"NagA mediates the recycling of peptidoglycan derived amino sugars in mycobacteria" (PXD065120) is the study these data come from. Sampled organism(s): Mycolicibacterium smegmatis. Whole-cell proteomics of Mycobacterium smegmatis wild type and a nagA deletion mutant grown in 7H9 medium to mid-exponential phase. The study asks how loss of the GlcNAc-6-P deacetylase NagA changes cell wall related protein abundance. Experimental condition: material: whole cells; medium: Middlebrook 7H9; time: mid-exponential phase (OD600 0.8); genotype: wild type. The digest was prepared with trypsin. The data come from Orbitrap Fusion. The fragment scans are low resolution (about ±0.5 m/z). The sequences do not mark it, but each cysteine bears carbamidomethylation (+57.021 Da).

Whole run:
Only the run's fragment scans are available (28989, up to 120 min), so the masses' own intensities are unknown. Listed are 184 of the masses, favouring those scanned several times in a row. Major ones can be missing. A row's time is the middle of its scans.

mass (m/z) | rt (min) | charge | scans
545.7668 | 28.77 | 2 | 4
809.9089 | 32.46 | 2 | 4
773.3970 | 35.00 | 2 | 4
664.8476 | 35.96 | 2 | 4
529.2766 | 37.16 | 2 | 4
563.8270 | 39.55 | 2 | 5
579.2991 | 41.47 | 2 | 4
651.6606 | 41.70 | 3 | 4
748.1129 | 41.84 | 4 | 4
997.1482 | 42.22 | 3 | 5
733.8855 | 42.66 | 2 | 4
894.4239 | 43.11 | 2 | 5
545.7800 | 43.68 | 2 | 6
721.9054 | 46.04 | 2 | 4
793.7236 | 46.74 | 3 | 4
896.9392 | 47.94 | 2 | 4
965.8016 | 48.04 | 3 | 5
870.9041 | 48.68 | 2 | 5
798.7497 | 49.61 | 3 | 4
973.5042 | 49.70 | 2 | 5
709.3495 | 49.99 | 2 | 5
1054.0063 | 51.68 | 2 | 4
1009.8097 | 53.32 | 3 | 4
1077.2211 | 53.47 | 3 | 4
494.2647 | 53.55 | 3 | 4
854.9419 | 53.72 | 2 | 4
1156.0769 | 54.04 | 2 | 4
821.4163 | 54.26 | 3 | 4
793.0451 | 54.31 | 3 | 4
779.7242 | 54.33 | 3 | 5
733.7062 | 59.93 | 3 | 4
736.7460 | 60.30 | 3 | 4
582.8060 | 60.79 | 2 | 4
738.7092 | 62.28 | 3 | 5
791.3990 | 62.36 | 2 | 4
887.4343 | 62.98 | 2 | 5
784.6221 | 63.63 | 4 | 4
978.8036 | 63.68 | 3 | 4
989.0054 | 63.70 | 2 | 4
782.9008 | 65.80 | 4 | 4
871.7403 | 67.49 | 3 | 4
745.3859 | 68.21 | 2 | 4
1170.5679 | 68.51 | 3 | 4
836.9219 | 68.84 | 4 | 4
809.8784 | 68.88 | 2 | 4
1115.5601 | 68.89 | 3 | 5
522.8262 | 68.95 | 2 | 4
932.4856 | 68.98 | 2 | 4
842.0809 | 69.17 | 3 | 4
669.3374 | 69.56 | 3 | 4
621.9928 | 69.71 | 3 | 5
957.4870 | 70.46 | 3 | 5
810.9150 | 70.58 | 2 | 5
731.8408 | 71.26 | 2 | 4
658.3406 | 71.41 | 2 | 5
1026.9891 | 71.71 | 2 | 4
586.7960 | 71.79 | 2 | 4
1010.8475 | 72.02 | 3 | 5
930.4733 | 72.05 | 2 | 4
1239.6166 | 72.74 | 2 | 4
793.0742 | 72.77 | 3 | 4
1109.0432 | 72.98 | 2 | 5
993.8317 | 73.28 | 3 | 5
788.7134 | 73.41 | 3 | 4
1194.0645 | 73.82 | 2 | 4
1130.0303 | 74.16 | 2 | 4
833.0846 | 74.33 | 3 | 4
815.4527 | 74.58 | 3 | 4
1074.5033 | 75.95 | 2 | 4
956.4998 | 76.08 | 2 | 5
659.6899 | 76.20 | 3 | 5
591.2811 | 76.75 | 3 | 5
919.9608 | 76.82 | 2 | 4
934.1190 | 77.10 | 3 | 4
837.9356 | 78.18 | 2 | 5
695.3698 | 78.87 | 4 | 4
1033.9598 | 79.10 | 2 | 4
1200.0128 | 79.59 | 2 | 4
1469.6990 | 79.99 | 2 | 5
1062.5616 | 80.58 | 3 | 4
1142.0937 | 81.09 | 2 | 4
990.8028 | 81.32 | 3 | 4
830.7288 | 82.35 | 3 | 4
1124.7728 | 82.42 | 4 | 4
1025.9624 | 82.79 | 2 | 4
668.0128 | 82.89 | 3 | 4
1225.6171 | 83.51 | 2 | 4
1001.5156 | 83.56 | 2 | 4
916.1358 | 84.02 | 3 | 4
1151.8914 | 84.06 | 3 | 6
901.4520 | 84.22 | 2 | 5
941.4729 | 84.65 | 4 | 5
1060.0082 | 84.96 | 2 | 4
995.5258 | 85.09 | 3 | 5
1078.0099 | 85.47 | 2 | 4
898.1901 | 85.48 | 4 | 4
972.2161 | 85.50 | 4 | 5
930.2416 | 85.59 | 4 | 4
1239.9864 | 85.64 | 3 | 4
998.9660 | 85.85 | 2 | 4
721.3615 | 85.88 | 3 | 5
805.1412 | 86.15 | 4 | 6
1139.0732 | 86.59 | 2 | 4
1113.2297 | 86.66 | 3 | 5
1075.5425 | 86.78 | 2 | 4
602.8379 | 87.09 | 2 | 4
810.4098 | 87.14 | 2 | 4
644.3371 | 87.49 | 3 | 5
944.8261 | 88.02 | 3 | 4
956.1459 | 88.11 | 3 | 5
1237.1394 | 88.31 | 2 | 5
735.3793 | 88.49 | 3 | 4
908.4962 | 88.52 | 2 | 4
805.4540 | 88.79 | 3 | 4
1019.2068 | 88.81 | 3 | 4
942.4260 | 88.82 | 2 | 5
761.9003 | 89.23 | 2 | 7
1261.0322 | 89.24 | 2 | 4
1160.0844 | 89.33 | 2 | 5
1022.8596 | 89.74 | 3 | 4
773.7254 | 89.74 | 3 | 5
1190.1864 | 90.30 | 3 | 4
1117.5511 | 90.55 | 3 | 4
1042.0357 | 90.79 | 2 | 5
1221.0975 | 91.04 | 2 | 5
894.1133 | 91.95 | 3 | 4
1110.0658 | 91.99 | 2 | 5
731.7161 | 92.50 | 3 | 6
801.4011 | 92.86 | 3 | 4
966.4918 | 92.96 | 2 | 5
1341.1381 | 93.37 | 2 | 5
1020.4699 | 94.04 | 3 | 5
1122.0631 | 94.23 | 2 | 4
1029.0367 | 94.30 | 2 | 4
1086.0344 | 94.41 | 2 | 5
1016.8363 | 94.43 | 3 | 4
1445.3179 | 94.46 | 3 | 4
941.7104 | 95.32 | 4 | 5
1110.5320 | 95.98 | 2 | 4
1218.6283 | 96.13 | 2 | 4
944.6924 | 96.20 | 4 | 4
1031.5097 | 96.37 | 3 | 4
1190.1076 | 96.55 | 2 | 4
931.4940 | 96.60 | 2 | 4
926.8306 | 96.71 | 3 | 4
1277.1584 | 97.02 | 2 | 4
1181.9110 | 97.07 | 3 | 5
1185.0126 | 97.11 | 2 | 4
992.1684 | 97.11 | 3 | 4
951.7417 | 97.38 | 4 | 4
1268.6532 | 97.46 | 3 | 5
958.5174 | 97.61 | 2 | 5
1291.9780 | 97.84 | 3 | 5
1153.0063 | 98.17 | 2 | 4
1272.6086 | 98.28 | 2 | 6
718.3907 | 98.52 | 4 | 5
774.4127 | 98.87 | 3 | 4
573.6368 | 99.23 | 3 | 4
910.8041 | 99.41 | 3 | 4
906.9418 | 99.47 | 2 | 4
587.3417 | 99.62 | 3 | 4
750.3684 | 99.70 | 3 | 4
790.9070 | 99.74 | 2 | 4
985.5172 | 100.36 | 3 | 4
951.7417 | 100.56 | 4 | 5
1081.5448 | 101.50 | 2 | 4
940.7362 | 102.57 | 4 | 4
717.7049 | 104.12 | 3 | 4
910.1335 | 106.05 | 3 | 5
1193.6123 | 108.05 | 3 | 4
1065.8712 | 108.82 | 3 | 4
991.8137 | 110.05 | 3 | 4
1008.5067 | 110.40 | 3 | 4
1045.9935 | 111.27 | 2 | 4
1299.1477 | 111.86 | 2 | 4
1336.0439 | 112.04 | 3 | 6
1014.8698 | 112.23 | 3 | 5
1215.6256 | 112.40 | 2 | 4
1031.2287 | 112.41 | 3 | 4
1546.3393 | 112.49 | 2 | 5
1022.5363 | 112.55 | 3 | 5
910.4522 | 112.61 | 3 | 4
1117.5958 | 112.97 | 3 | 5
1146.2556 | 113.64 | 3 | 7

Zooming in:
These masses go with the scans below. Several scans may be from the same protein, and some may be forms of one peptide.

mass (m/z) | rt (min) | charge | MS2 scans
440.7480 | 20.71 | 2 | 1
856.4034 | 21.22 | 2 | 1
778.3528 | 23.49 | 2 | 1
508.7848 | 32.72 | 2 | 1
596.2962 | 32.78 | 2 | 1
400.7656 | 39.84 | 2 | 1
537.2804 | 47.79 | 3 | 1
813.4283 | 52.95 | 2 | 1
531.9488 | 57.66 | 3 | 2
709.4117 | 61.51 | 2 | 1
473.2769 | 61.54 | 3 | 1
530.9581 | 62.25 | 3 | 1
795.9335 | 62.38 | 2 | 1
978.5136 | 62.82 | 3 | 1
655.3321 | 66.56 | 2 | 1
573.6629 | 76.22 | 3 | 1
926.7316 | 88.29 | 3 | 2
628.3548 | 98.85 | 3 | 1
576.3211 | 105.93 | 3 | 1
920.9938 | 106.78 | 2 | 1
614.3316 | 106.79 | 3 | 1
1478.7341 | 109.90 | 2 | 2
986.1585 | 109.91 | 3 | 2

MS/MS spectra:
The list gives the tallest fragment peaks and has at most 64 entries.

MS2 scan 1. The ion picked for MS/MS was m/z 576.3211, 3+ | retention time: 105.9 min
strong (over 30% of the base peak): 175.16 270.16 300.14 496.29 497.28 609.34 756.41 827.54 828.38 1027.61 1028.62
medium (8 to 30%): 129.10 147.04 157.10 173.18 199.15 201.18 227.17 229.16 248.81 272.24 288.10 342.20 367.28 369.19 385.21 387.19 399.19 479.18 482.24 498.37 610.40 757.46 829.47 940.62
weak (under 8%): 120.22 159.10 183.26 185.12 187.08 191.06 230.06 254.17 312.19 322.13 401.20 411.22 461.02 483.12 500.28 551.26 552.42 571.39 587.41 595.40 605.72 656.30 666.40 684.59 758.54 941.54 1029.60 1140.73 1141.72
Top hit: SSLLDAISLAFLPSHR [secure]
From: Nuclease (MSMEI_0363, I7G300)
Fragment annotation:
  175.16 y1
  312.19 y2
  399.19 y3
  496.29 y4
  248.81 y4^2
  609.34 y5
  756.41 y6
  827.54 y7
  940.62 y8
  1027.61 y9
  1140.73 y10
  288.10 b3
  401.20 b4
  201.18 b4^2
  587.41 b6
  479.18 y4-NH3
  270.16 b3-H2O
  385.21 b8-H2O^2
  147.04 a2
  157.10 b2-H2O or y1-H2O
  120.22 Imm-F
  497.28 y4+i
  610.40 y5+i
  757.46 y6+i
  828.38 y7+i
  941.54 y8+i
  1028.62 y9+i
  1141.72 y10+i

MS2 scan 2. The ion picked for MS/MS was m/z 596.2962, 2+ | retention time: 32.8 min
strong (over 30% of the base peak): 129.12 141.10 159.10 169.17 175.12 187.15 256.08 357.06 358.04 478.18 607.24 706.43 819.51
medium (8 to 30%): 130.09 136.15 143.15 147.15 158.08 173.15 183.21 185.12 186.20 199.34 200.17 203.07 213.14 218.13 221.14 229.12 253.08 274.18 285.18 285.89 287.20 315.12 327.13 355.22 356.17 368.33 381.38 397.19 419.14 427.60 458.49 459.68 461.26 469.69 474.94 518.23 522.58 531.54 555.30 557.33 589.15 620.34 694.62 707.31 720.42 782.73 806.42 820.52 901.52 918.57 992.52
Top hit: ADSVLVETSDR [secure]
From: Enoyl-CoA hydratase (MSMEG_4709, A0R1D1)
Fragment annotation:
  175.12 y1
  478.18 y4
  607.24 y5
  706.43 y6
  819.51 y7
  918.57 y8
  187.15 b2
  274.18 b3
  158.08 y1-NH3
  461.26 y4-NH3
  901.52 y8-NH3
  169.17 b2-H2O
  256.08 b3-H2O
  355.22 b4-H2O
  159.10 a2
  707.31 y6+i
  820.52 y7+i

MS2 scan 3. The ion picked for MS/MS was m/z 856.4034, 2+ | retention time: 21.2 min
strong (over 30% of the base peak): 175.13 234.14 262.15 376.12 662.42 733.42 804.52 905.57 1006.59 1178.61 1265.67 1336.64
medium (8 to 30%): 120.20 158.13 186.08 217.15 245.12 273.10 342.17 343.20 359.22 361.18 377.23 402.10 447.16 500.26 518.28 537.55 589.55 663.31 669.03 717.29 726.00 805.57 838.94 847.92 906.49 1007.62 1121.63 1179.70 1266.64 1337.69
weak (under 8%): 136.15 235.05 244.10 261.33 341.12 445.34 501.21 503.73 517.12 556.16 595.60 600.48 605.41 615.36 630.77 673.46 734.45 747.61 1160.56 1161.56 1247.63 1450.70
Top hit: NFNASGDTTAAGSGTGKR [secure]
From: Nuclease (MSMEI_0363, I7G300)
Fragment annotation:
  175.13 y1
  518.28 y5
  605.41 y6
  662.42 y7
  733.42 y8
  804.52 y9
  905.57 y10
  1006.59 y11
  503.73 y11^2
  1121.63 y12
  1178.61 y13
  1265.67 y14
  1336.64 y15
  669.03 y15^2
  1450.70 y16
  726.00 y16^2
  262.15 b2
  376.12 b3
  447.16 b4
  158.13 y1-NH3
  342.17 y3-H2O
  500.26 y5-H2O
  1160.56 y13-H2O
  1247.63 y14-H2O
  244.10 b2-H2O
  245.12 b2-NH3
  359.22 b3-NH3
  517.12 b5-NH3
  234.14 a2
  120.20 Imm-F
  377.23 b3+i
  663.31 y7+i
  734.45 y8+i
  805.57 y9+i
  906.49 y10+i
  1007.62 y11+i
  1179.70 y13+i
  1266.64 y14+i
  1337.69 y15+i

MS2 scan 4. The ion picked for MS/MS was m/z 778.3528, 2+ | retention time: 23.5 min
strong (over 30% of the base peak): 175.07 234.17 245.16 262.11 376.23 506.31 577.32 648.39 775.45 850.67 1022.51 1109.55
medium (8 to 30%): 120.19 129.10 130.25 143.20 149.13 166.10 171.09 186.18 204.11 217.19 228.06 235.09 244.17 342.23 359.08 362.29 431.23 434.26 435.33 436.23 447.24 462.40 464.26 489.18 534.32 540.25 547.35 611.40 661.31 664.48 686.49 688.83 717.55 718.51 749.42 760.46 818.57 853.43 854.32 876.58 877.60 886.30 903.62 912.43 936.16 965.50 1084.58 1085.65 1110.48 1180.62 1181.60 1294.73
Relative to scan 3, this peptide measures about 156.10 Da lighter. Recurring here: that scan's b2, b3 and b4. Shifted by that mass: that scan's y5 to 362.29 (y4 here), y7 to 506.31 (y6 here), y8 to 577.32 (y7 here), y9 to 648.39 (y8 here), y10 to 749.42 (y9 here).
Top hit: NFNASGDTTAAGSGTGK [secure]
From: Nuclease (MSMEI_0363, I7G300)
Fragment annotation:
  204.11 y2
  362.29 y4
  506.31 y6
  577.32 y7
  648.39 y8
  749.42 y9
  850.67 y10
  965.50 y11
  1022.51 y12
  1109.55 y13
  1180.62 y14
  1294.73 y15
  262.11 b2
  376.23 b3
  447.24 b4
  534.32 b5
  129.10 y1-H2O
  186.18 y2-H2O
  431.23 y5-H2O
  244.17 b2-H2O
  245.16 b2-NH3
  359.08 b3-NH3
  234.17 a2
  120.19 Imm-F
  1110.48 y13+i
  1181.60 y14+i

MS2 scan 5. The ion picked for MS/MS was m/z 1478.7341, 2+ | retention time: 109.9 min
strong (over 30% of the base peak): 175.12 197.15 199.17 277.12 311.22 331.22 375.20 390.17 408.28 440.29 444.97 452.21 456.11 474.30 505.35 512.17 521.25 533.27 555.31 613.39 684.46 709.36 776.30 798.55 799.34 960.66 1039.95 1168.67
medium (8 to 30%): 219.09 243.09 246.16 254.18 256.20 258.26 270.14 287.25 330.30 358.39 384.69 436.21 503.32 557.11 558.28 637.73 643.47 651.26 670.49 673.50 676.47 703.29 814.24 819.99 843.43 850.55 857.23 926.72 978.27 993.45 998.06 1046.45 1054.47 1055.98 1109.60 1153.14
Top hit: EFMLDEPASLAGVDEALEQINPLVEAR [probable]
From: Nuclease (MSMEI_0363, I7G300)
Fragment annotation:
  175.12 y1
  246.16 y2
  375.20 y3
  474.30 y4
  684.46 y6
  798.55 y7
  1168.67 y10
  277.12 b2
  408.28 b3
  521.25 b4
  390.17 b3-H2O
  503.32 b4-H2O

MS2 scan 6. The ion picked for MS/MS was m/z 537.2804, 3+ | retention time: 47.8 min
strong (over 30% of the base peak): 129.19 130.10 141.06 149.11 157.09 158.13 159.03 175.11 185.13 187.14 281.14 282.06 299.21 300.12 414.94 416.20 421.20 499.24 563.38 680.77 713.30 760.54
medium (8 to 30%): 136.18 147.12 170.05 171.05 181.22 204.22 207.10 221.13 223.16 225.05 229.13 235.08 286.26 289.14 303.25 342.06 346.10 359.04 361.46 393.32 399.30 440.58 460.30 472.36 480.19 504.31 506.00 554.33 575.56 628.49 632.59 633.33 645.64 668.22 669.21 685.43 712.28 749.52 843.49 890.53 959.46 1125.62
Top hit: LGIHPGGGATWM[+15.9949]LQR [secure]
From: Enoyl-CoA hydratase (MSMEG_4709, A0R1D1)
Fragment annotation:
  175.11 y1
  303.25 y2
  416.20 y3
  563.38 y4
  749.52 y5
  421.20 b4
  575.56 b6
  760.54 b9
  157.09 y1-H2O
  286.26 y2-NH3
  399.30 y3-NH3
  843.49 b10-H2O
  645.64 b13-H2O^2
  393.32 a4
  159.03 Imm-W

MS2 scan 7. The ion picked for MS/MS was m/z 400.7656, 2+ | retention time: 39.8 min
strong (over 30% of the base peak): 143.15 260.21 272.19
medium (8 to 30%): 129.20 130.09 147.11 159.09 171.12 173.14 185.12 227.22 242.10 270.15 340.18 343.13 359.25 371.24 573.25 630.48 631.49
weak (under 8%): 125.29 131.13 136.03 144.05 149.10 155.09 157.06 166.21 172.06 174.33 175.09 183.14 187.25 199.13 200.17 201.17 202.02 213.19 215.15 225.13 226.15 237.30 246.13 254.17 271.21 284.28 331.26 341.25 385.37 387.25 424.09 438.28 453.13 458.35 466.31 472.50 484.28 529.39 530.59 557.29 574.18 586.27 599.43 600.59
Top hit: AVTGLVLK [secure]
From: Nuclease (MSMEI_0363, I7G300)
Fragment annotation:
  147.11 y1
  260.21 y2
  359.25 y3
  529.39 y5
  630.48 y6
  171.12 b2
  272.19 b3
  129.20 y1-H2O
  242.10 y2-H2O
  254.17 b3-H2O
  143.15 a2
  631.49 y6+i

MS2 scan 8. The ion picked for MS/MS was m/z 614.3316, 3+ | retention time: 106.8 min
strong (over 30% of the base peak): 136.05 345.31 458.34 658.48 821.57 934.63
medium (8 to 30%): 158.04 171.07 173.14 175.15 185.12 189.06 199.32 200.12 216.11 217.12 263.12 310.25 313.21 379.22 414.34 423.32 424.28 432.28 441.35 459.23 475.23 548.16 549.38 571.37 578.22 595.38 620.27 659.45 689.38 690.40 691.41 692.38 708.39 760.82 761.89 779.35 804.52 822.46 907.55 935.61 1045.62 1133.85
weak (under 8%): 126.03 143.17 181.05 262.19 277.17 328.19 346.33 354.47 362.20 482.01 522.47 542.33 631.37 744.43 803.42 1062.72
Top hit: SESQYLAQLYSIIGIR [secure]
From: Nuclease (MSMEI_0363, I7G300)
Fragment annotation:
  175.15 y1
  345.31 y3
  173.14 y3^2
  458.34 y4
  571.37 y5
  658.48 y6
  821.57 y7
  934.63 y8
  1062.72 y9
  1133.85 y10
  432.28 b4
  595.38 b5
  708.39 b6
  779.35 b7
  907.55 b8
  328.19 y3-NH3
  441.35 y4-NH3
  1045.62 y9-NH3
  578.22 b5-NH3
  690.40 b6-H2O
  691.41 b6-NH3
  189.06 a2
  136.05 Imm-Y
  459.23 y4+i
  659.45 y6+i
  822.46 y7+i
  935.61 y8+i

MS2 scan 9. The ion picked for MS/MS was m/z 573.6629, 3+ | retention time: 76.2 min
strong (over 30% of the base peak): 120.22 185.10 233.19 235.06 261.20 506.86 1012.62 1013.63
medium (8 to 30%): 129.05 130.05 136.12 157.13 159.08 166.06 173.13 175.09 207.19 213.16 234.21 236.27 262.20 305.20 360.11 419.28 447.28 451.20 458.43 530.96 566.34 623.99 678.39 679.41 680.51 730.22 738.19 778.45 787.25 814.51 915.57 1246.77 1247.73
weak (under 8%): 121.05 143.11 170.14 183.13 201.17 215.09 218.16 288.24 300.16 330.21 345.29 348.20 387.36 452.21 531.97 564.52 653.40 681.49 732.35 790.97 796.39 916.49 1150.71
Top hit: FLVLPHPHVLDLYR [secure]
From: Short-chain dehydrogenase/reductase SDR (MSMEI_1718, I7F9D7)
Fragment annotation:
  175.09 y1
  451.20 y3
  566.34 y4
  679.41 y5
  778.45 y6
  915.57 y7
  458.43 y7^2
  1012.62 y8
  506.86 y8^2
  1246.77 y10
  623.99 y10^2
  730.22 y12^2
  261.20 b2
  157.13 y1-H2O
  233.19 a2
  120.22 Imm-F
  136.12 Imm-Y
  452.21 y3+i
  916.49 y7+i
  1013.63 y8+i
  1247.73 y10+i

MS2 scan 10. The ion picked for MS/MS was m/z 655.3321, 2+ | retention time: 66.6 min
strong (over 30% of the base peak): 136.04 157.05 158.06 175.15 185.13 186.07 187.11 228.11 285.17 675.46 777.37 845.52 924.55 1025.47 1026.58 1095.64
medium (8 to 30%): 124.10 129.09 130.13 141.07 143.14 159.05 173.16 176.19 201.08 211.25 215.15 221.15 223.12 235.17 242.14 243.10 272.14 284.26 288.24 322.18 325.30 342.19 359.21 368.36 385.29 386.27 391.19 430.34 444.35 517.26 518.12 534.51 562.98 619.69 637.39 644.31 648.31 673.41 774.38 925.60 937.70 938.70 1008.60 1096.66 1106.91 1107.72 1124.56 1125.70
Top hit: NAVTFEMSAALR [secure]
From: Enoyl-CoA hydratase (MSMEG_4709, A0R1D1)
Fragment annotation:
  175.15 y1
  288.24 y2
  359.21 y3
  430.34 y4
  517.26 y5
  648.31 y6
  777.37 y7
  924.55 y8
  1025.47 y9
  1124.56 y10
  562.98 y10^2
  186.07 b2
  285.17 b3
  157.05 y1-H2O
  342.19 y3-NH3
  644.31 b6-H2O
  158.06 a2
  518.12 y5+i
  925.60 y8+i
  1026.58 y9+i
  1125.70 y10+i

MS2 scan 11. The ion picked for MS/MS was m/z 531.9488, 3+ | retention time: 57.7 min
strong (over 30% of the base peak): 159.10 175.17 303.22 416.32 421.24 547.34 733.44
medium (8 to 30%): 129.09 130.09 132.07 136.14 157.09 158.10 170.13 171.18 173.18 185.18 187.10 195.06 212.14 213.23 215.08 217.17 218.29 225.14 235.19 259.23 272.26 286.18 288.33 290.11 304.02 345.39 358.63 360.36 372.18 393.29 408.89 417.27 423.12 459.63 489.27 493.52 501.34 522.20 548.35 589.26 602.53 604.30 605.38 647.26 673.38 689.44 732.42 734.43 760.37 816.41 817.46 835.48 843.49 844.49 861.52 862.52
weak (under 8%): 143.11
Compared with scan 6, the neutral mass is about 15.99 Da lighter. Recurring here: scan 6's b4, b9, y1, y2 and y3. Moved by the same mass: scan 6's y4 to 547.34, y5 to 733.44.
Top hit: LGIHPGGGATWMLQR [secure]
From: Enoyl-CoA hydratase (MSMEG_4709, A0R1D1)
Fragment annotation:
  175.17 y1
  303.22 y2
  416.32 y3
  547.34 y4
  733.44 y5
  421.24 b4
  288.33 b6^2
  689.44 b8
  345.39 b8^2
  760.37 b9
  861.52 b10
  158.10 y1-NH3
  286.18 y2-NH3
  816.41 y6-H2O
  817.46 y6-NH3
  843.49 b10-H2O
  143.11 a2
  393.29 a4
  159.10 Imm-W
  417.27 y3+i
  548.35 y4+i
  734.43 y5+i
  844.49 b10-H2O+i
  862.52 b10+i

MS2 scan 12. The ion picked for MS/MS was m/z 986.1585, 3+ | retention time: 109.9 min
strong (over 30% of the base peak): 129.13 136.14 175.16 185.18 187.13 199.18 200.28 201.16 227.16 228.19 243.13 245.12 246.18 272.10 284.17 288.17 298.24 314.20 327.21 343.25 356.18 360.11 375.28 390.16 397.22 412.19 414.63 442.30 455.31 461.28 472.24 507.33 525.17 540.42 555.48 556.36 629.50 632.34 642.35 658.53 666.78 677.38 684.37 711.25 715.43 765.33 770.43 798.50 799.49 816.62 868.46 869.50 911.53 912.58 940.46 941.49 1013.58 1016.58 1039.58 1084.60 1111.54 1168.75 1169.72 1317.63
The same neutral mass as scan 5, at another charge and at about the same time. Shared peaks include that scan's y1, y2, y3, y6, y7 and y10.
Top hit: EFMLDEPASLAGVDEALEQINPLVEAR [probable]
From: Nuclease (MSMEI_0363, I7G300)
Fragment annotation:
  175.16 y1
  246.18 y2
  375.28 y3
  684.37 y6
  798.50 y7
  911.53 y8
  1039.58 y9
  1168.75 y10
  765.33 b6
  228.19 y2-H2O
  799.49 y7+i
  1169.72 y10+i

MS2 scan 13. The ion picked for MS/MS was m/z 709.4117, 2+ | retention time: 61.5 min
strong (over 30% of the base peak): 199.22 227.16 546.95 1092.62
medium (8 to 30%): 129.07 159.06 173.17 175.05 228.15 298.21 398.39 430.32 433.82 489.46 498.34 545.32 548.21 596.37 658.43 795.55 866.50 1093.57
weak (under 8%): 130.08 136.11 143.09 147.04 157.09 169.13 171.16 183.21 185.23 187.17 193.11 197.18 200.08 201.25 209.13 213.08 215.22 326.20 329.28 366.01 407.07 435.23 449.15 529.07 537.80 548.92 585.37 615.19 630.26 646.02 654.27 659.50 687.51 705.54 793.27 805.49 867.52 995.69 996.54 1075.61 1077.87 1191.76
Top hit: LLVPEAHLDAALR [secure]
From: Nuclease (MSMEI_0363, I7G300)
Fragment annotation:
  175.05 y1
  430.32 y4
  545.32 y5
  658.43 y6
  795.55 y7
  398.39 y7^2
  866.50 y8
  433.82 y8^2
  995.69 y9
  498.34 y9^2
  1092.62 y10
  546.95 y10^2
  1191.76 y11
  596.37 y11^2
  227.16 b2
  326.20 b3
  157.09 y1-H2O
  489.46 y9-H2O^2
  1075.61 y10-NH3
  209.13 b2-H2O
  199.22 a2
  298.21 a3
  659.50 y6+i
  867.52 y8+i
  996.54 y9+i
  1093.57 y10+i

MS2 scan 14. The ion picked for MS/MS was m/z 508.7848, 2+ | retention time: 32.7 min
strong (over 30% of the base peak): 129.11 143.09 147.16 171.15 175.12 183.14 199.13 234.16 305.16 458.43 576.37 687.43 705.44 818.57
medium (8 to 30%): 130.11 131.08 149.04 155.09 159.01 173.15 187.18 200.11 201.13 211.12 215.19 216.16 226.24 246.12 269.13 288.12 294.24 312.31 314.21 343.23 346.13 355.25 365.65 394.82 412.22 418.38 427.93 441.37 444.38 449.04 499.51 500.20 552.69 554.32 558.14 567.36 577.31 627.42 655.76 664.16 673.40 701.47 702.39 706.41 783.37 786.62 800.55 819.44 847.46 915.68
Top hit: TPLEGTLASK [secure]
From: Nuclease (MSMEI_0363, I7G300)
Fragment annotation:
  147.16 y1
  234.16 y2
  305.16 y3
  418.38 y4
  576.37 y6
  705.44 y7
  818.57 y8
  915.68 y9
  458.43 y9^2
  199.13 b2
  312.31 b3
  441.37 b4
  129.11 y1-H2O
  294.24 b3-H2O
  171.15 a2
  577.31 y6+i
  706.41 y7+i
  819.44 y8+i

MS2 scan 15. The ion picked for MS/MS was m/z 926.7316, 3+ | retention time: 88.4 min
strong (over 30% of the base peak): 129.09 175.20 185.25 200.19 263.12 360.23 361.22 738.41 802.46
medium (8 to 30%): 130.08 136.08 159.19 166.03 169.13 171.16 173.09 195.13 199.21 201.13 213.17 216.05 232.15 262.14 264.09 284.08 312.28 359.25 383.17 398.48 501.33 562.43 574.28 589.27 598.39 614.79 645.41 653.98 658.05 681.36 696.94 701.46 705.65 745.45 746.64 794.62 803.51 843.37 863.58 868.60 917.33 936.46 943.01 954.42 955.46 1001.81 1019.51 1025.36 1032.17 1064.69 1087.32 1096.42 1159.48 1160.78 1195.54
Top hit: QSEPKDDPWGSAPASGSFSGADDEPPF [uncertain]
From: Single-stranded DNA-binding protein (ssb, Q9AFI5), if the peptide is right
Fragment annotation:
  166.03 y1
  263.12 y2
  360.23 y3
  216.05 b2
  159.19 Imm-W

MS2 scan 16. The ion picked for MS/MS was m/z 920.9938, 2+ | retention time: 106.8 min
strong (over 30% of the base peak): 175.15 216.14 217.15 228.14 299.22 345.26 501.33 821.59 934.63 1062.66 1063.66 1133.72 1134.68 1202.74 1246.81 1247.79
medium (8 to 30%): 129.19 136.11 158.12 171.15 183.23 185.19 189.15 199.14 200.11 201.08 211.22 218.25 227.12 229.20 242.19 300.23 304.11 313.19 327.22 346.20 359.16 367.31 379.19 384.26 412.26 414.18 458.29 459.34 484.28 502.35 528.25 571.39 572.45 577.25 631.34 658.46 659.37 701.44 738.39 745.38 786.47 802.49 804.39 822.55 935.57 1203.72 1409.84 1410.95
Same neutral mass as scan 8, in a different charge state and at about the same time. The peaks in common include that scan's y3, y4, y5, y6, y7, y8, y9 and y10.
Top hit: SESQYLAQLYSIIGIR [secure]
From: Nuclease (MSMEI_0363, I7G300)
Fragment annotation:
  175.15 y1
  345.26 y3
  458.29 y4
  571.39 y5
  658.46 y6
  821.59 y7
  934.63 y8
  1062.66 y9
  1133.72 y10
  1246.81 y11
  1409.84 y12
  217.15 b2
  304.11 b3
  158.12 y1-NH3
  327.22 y3-H2O
  199.14 b2-H2O
  414.18 b4-H2O
  577.25 b5-H2O
  189.15 a2
  136.11 Imm-Y
  659.37 y6+i
  822.55 y7+i
  1063.66 y9+i
  1134.68 y10+i

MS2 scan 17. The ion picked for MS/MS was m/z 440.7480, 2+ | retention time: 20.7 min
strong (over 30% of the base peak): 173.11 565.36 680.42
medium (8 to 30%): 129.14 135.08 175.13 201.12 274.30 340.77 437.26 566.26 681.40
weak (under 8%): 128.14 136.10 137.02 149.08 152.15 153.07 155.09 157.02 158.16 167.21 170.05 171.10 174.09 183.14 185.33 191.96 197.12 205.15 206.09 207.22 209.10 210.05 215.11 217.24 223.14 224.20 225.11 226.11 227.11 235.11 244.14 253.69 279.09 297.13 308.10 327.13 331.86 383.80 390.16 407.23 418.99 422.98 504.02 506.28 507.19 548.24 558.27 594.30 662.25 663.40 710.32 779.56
Top hit: TVDKYVR [secure]
From: Nuclease (MSMEI_0363, I7G300)
Fragment annotation:
  175.13 y1
  274.30 y2
  437.26 y3
  565.36 y4
  680.42 y5
  340.77 y5^2
  201.12 b2
  663.40 y5-NH3
  183.14 b2-H2O
  173.11 a2
  566.26 y4+i
  681.40 y5+i

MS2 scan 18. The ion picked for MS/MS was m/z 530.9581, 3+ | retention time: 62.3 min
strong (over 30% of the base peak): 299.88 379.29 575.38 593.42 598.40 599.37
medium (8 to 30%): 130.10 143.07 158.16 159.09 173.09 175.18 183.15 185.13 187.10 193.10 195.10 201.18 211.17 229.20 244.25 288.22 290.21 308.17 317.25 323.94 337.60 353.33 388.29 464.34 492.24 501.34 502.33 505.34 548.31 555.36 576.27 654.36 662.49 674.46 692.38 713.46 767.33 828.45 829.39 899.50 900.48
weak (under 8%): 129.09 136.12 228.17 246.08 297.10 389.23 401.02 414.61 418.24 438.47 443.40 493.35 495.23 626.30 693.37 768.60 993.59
Top hit: HGLALTVADDPLAAAR [secure]
From: Enoyl-CoA hydratase (MSMEG_4709, A0R1D1)
Fragment annotation:
  175.18 y1
  246.08 y2
  317.25 y3
  388.29 y4
  501.34 y5
  598.40 y6
  299.88 y6^2
  713.46 y7
  828.45 y8
  414.61 y8^2
  899.50 y9
  195.10 b2
  308.17 b3
  379.29 b4
  492.24 b5
  593.42 b6
  692.38 b7
  993.59 b10
  158.16 y1-NH3
  228.17 y2-H2O
  229.20 y2-NH3
  290.21 b3-H2O
  575.38 b6-H2O
  674.46 b7-H2O
  464.34 a5
  389.23 y4+i
  493.35 b5+i
  502.33 y5+i
  576.27 b6-H2O+i
  599.37 y6+i
  693.37 b7+i
  829.39 y8+i
  900.48 y9+i

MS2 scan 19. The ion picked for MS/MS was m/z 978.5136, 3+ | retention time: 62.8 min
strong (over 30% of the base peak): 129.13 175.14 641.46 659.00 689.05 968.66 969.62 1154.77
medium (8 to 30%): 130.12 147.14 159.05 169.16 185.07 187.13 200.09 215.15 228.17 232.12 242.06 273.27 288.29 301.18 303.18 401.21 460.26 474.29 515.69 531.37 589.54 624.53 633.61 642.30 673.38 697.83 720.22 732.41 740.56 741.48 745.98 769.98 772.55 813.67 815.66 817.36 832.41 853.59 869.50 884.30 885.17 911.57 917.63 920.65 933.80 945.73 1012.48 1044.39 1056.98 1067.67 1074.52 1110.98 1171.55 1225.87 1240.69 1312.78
Top hit: QLKNEHNALM[+15.9949]AQINSASVDLVPLQQR [secure]
From: Nuclease (MSMEI_0363, I7G300)
Fragment annotation:
  175.14 y1
  303.18 y2
  641.46 y5
  740.56 y6
  853.59 y7
  968.66 y8
  1067.67 y9
  1154.77 y10
  1312.78 y12
  917.63 b8-H2O
  732.41 b6-H2O or b20^3
  1225.87 y11 or y22^2
  642.30 y5+i
  741.48 y6+i

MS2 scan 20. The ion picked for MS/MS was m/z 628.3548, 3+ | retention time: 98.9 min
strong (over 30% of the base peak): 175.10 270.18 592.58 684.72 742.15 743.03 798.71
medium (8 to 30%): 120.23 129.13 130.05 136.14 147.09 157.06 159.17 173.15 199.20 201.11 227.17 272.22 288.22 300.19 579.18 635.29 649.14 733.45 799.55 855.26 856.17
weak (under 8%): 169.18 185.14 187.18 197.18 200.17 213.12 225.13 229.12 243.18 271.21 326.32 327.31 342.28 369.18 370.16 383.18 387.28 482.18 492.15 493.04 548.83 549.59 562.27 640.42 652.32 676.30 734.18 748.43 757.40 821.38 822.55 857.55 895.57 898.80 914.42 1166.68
Against scan 1, the neutral mass is about 156.10 Da heavier. Shared peaks include scan 1's b3 and b4^2. Shifted by that mass: scan 1's y4 to 652.32 (y5 here).
Top hit: SSLLDAISLAFLPSHRR [secure]
From: Nuclease (MSMEI_0363, I7G300)
Fragment annotation:
  652.32 y5
  548.83 y9^2
  592.58 y10^2
  649.14 y11^2
  684.72 y12^2
  742.15 y13^2
  798.71 y14^2
  898.80 y16^2
  288.22 b3
  201.11 b4^2
  635.29 y5-NH3
  748.43 y6-NH3
  895.57 y7-NH3
  1166.68 y10-NH3
  270.18 b3-H2O
  147.09 a2
  157.06 b2-H2O or y1-H2O
  175.10 y1 or b2
  855.26 y15^2 or b16^2
  120.23 Imm-F

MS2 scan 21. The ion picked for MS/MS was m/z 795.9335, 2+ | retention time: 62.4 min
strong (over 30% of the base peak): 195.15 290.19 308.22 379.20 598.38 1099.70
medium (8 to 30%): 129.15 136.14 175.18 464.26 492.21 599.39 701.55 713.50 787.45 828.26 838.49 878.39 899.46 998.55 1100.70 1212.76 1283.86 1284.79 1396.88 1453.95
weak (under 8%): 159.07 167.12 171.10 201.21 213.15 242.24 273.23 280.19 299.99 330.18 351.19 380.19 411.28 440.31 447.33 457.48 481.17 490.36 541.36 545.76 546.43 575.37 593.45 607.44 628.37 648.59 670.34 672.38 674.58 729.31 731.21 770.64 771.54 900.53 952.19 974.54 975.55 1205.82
The same neutral mass as scan 18, in a different charge state and at about the same time. The peaks in common include scan 18's b4, b5, b6, y1, y6, y7, y8 and y9.
Top hit: HGLALTVADDPLAAAR [secure]
From: Enoyl-CoA hydratase (MSMEG_4709, A0R1D1)
Fragment annotation:
  175.18 y1
  598.38 y6
  713.50 y7
  828.26 y8
  899.46 y9
  998.55 y10
  1099.70 y11
  1212.76 y12
  1283.86 y13
  1396.88 y14
  1453.95 y15
  195.15 b2
  308.22 b3
  379.20 b4
  492.21 b5
  593.45 b6
  878.39 b9
  290.19 b3-H2O
  575.37 b6-H2O
  674.58 b7-H2O
  975.55 b10-H2O
  167.12 a2
  280.19 a3
  351.19 a4
  464.26 a5
  380.19 b4+i
  599.39 y6+i
  900.53 y9+i
  1100.70 y11+i
  1284.79 y13+i

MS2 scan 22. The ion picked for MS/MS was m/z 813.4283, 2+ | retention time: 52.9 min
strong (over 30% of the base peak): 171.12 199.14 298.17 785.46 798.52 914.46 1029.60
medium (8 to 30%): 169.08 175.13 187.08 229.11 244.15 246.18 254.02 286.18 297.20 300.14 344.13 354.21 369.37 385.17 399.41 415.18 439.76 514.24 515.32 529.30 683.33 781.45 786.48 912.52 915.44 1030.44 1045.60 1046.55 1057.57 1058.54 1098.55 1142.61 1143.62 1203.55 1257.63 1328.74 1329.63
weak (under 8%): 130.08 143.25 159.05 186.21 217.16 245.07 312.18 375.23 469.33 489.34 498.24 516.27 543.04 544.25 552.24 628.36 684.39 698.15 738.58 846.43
Top hit: VVVADLDEPGAAATAAR [secure]
From: Short-chain dehydrogenase/reductase SDR (MSMEI_1718, I7F9D7)
Fragment annotation:
  175.13 y1
  246.18 y2
  489.34 y5
  785.46 y9
  914.46 y10
  1029.60 y11
  515.32 y11^2
  1142.61 y12
  1257.63 y13
  1328.74 y14
  199.14 b2
  298.17 b3
  369.37 b4
  229.11 y2-NH3
  300.14 y3-NH3
  171.12 a2
  786.48 y9+i
  915.44 y10+i
  1030.44 y11+i
  1143.62 y12+i
  1329.63 y14+i

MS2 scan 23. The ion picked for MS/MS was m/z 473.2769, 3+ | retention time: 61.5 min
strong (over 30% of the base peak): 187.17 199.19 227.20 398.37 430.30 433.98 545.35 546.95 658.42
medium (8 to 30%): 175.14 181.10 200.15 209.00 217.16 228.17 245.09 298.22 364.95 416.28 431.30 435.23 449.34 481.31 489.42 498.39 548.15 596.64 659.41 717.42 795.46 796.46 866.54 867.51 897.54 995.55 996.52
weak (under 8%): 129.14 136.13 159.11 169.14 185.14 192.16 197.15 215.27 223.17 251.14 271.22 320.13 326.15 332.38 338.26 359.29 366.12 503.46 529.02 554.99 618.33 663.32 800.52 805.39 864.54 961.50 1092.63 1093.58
Same neutral mass as scan 13, at another charge and at about the same time. The peaks in common include scan 13's y7^2, y8, y8^2, y9, y9^2, y10, y10^2 and y11^2.
Top hit: LLVPEAHLDAALR [secure]
From: Nuclease (MSMEI_0363, I7G300)
Fragment annotation:
  175.14 y1
  359.29 y3
  430.30 y4
  545.35 y5
  658.42 y6
  795.46 y7
  398.37 y7^2
  866.54 y8
  433.98 y8^2
  995.55 y9
  498.39 y9^2
  1092.63 y10
  546.95 y10^2
  364.95 y10^3
  596.64 y11^2
  227.20 b2
  326.15 b3
  271.22 y2-NH3
  489.42 y9-H2O^2
  199.19 a2
  298.22 a3
  431.30 y4+i
  659.41 y6+i
  796.46 y7+i
  996.52 y9+i

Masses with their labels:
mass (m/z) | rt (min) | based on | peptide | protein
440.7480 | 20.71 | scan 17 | TVDKYVR | Nuclease (I7G300)
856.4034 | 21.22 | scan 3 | NFNASGDTTAAGSGTGKR | Nuclease (I7G300)
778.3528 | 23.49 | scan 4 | NFNASGDTTAAGSGTGK | Nuclease (I7G300)
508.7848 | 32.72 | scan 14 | TPLEGTLASK | Nuclease (I7G300)
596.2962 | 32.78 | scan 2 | ADSVLVETSDR | Enoyl-CoA hydratase (A0R1D1)
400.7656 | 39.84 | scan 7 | AVTGLVLK | Nuclease (I7G300)
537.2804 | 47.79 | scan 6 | LGIHPGGGATWM[+15.9949]LQR | Enoyl-CoA hydratase (A0R1D1)
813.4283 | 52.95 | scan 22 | VVVADLDEPGAAATAAR | Short-chain dehydrogenase/reductase SDR (I7F9D7)
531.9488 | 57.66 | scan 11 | LGIHPGGGATWMLQR | Enoyl-CoA hydratase (A0R1D1)
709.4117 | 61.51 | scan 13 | LLVPEAHLDAALR | Nuclease (I7G300)
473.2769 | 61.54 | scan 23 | LLVPEAHLDAALR | Nuclease (I7G300)
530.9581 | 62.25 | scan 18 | HGLALTVADDPLAAAR | Enoyl-CoA hydratase (A0R1D1)
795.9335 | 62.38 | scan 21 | HGLALTVADDPLAAAR | Enoyl-CoA hydratase (A0R1D1)
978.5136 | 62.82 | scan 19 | QLKNEHNALM[+15.9949]AQINSASVDLVPLQQR | Nuclease (I7G300)
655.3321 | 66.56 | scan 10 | NAVTFEMSAALR | Enoyl-CoA hydratase (A0R1D1)
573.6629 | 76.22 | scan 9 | FLVLPHPHVLDLYR | Short-chain dehydrogenase/reductase SDR (I7F9D7)
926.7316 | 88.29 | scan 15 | QSEPKDDPWGSAPASGSFSGADDEPPF (uncertain) | ssb, if the peptide is right
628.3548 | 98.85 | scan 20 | SSLLDAISLAFLPSHRR | Nuclease (I7G300)
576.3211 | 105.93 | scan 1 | SSLLDAISLAFLPSHR | Nuclease (I7G300)
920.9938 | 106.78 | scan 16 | SESQYLAQLYSIIGIR | Nuclease (I7G300)
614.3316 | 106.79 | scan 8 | SESQYLAQLYSIIGIR | Nuclease (I7G300)
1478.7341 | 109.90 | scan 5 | EFMLDEPASLAGVDEALEQINPLVEAR | Nuclease (I7G300)
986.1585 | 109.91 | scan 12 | EFMLDEPASLAGVDEALEQINPLVEAR | Nuclease (I7G300)

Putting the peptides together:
- Scans 1, 3, 4, 5, 7, 8, 12, 13, 14, 16, 17, 19, 20 and 23: 11 peptides of Nuclease (MSMEI_0363, I7G300). These scans cover residues 46-87, 125-132, 182-197, 224-250, 330-355, 500-512 and 536-545 of its 1118 residues.
- Scans 2, 6, 10, 11, 18 and 21: 4 peptides of Enoyl-CoA hydratase (MSMEG_4709, A0R1D1). These scans cover residues 2-12, 25-36, 131-145 and 170-185 of its 249 residues.
- Scans 9 and 22: 2 peptides of Short-chain dehydrogenase/reductase SDR (MSMEI_1718, I7F9D7). These scans cover residues 32-48 and 230-243 of its 271 residues.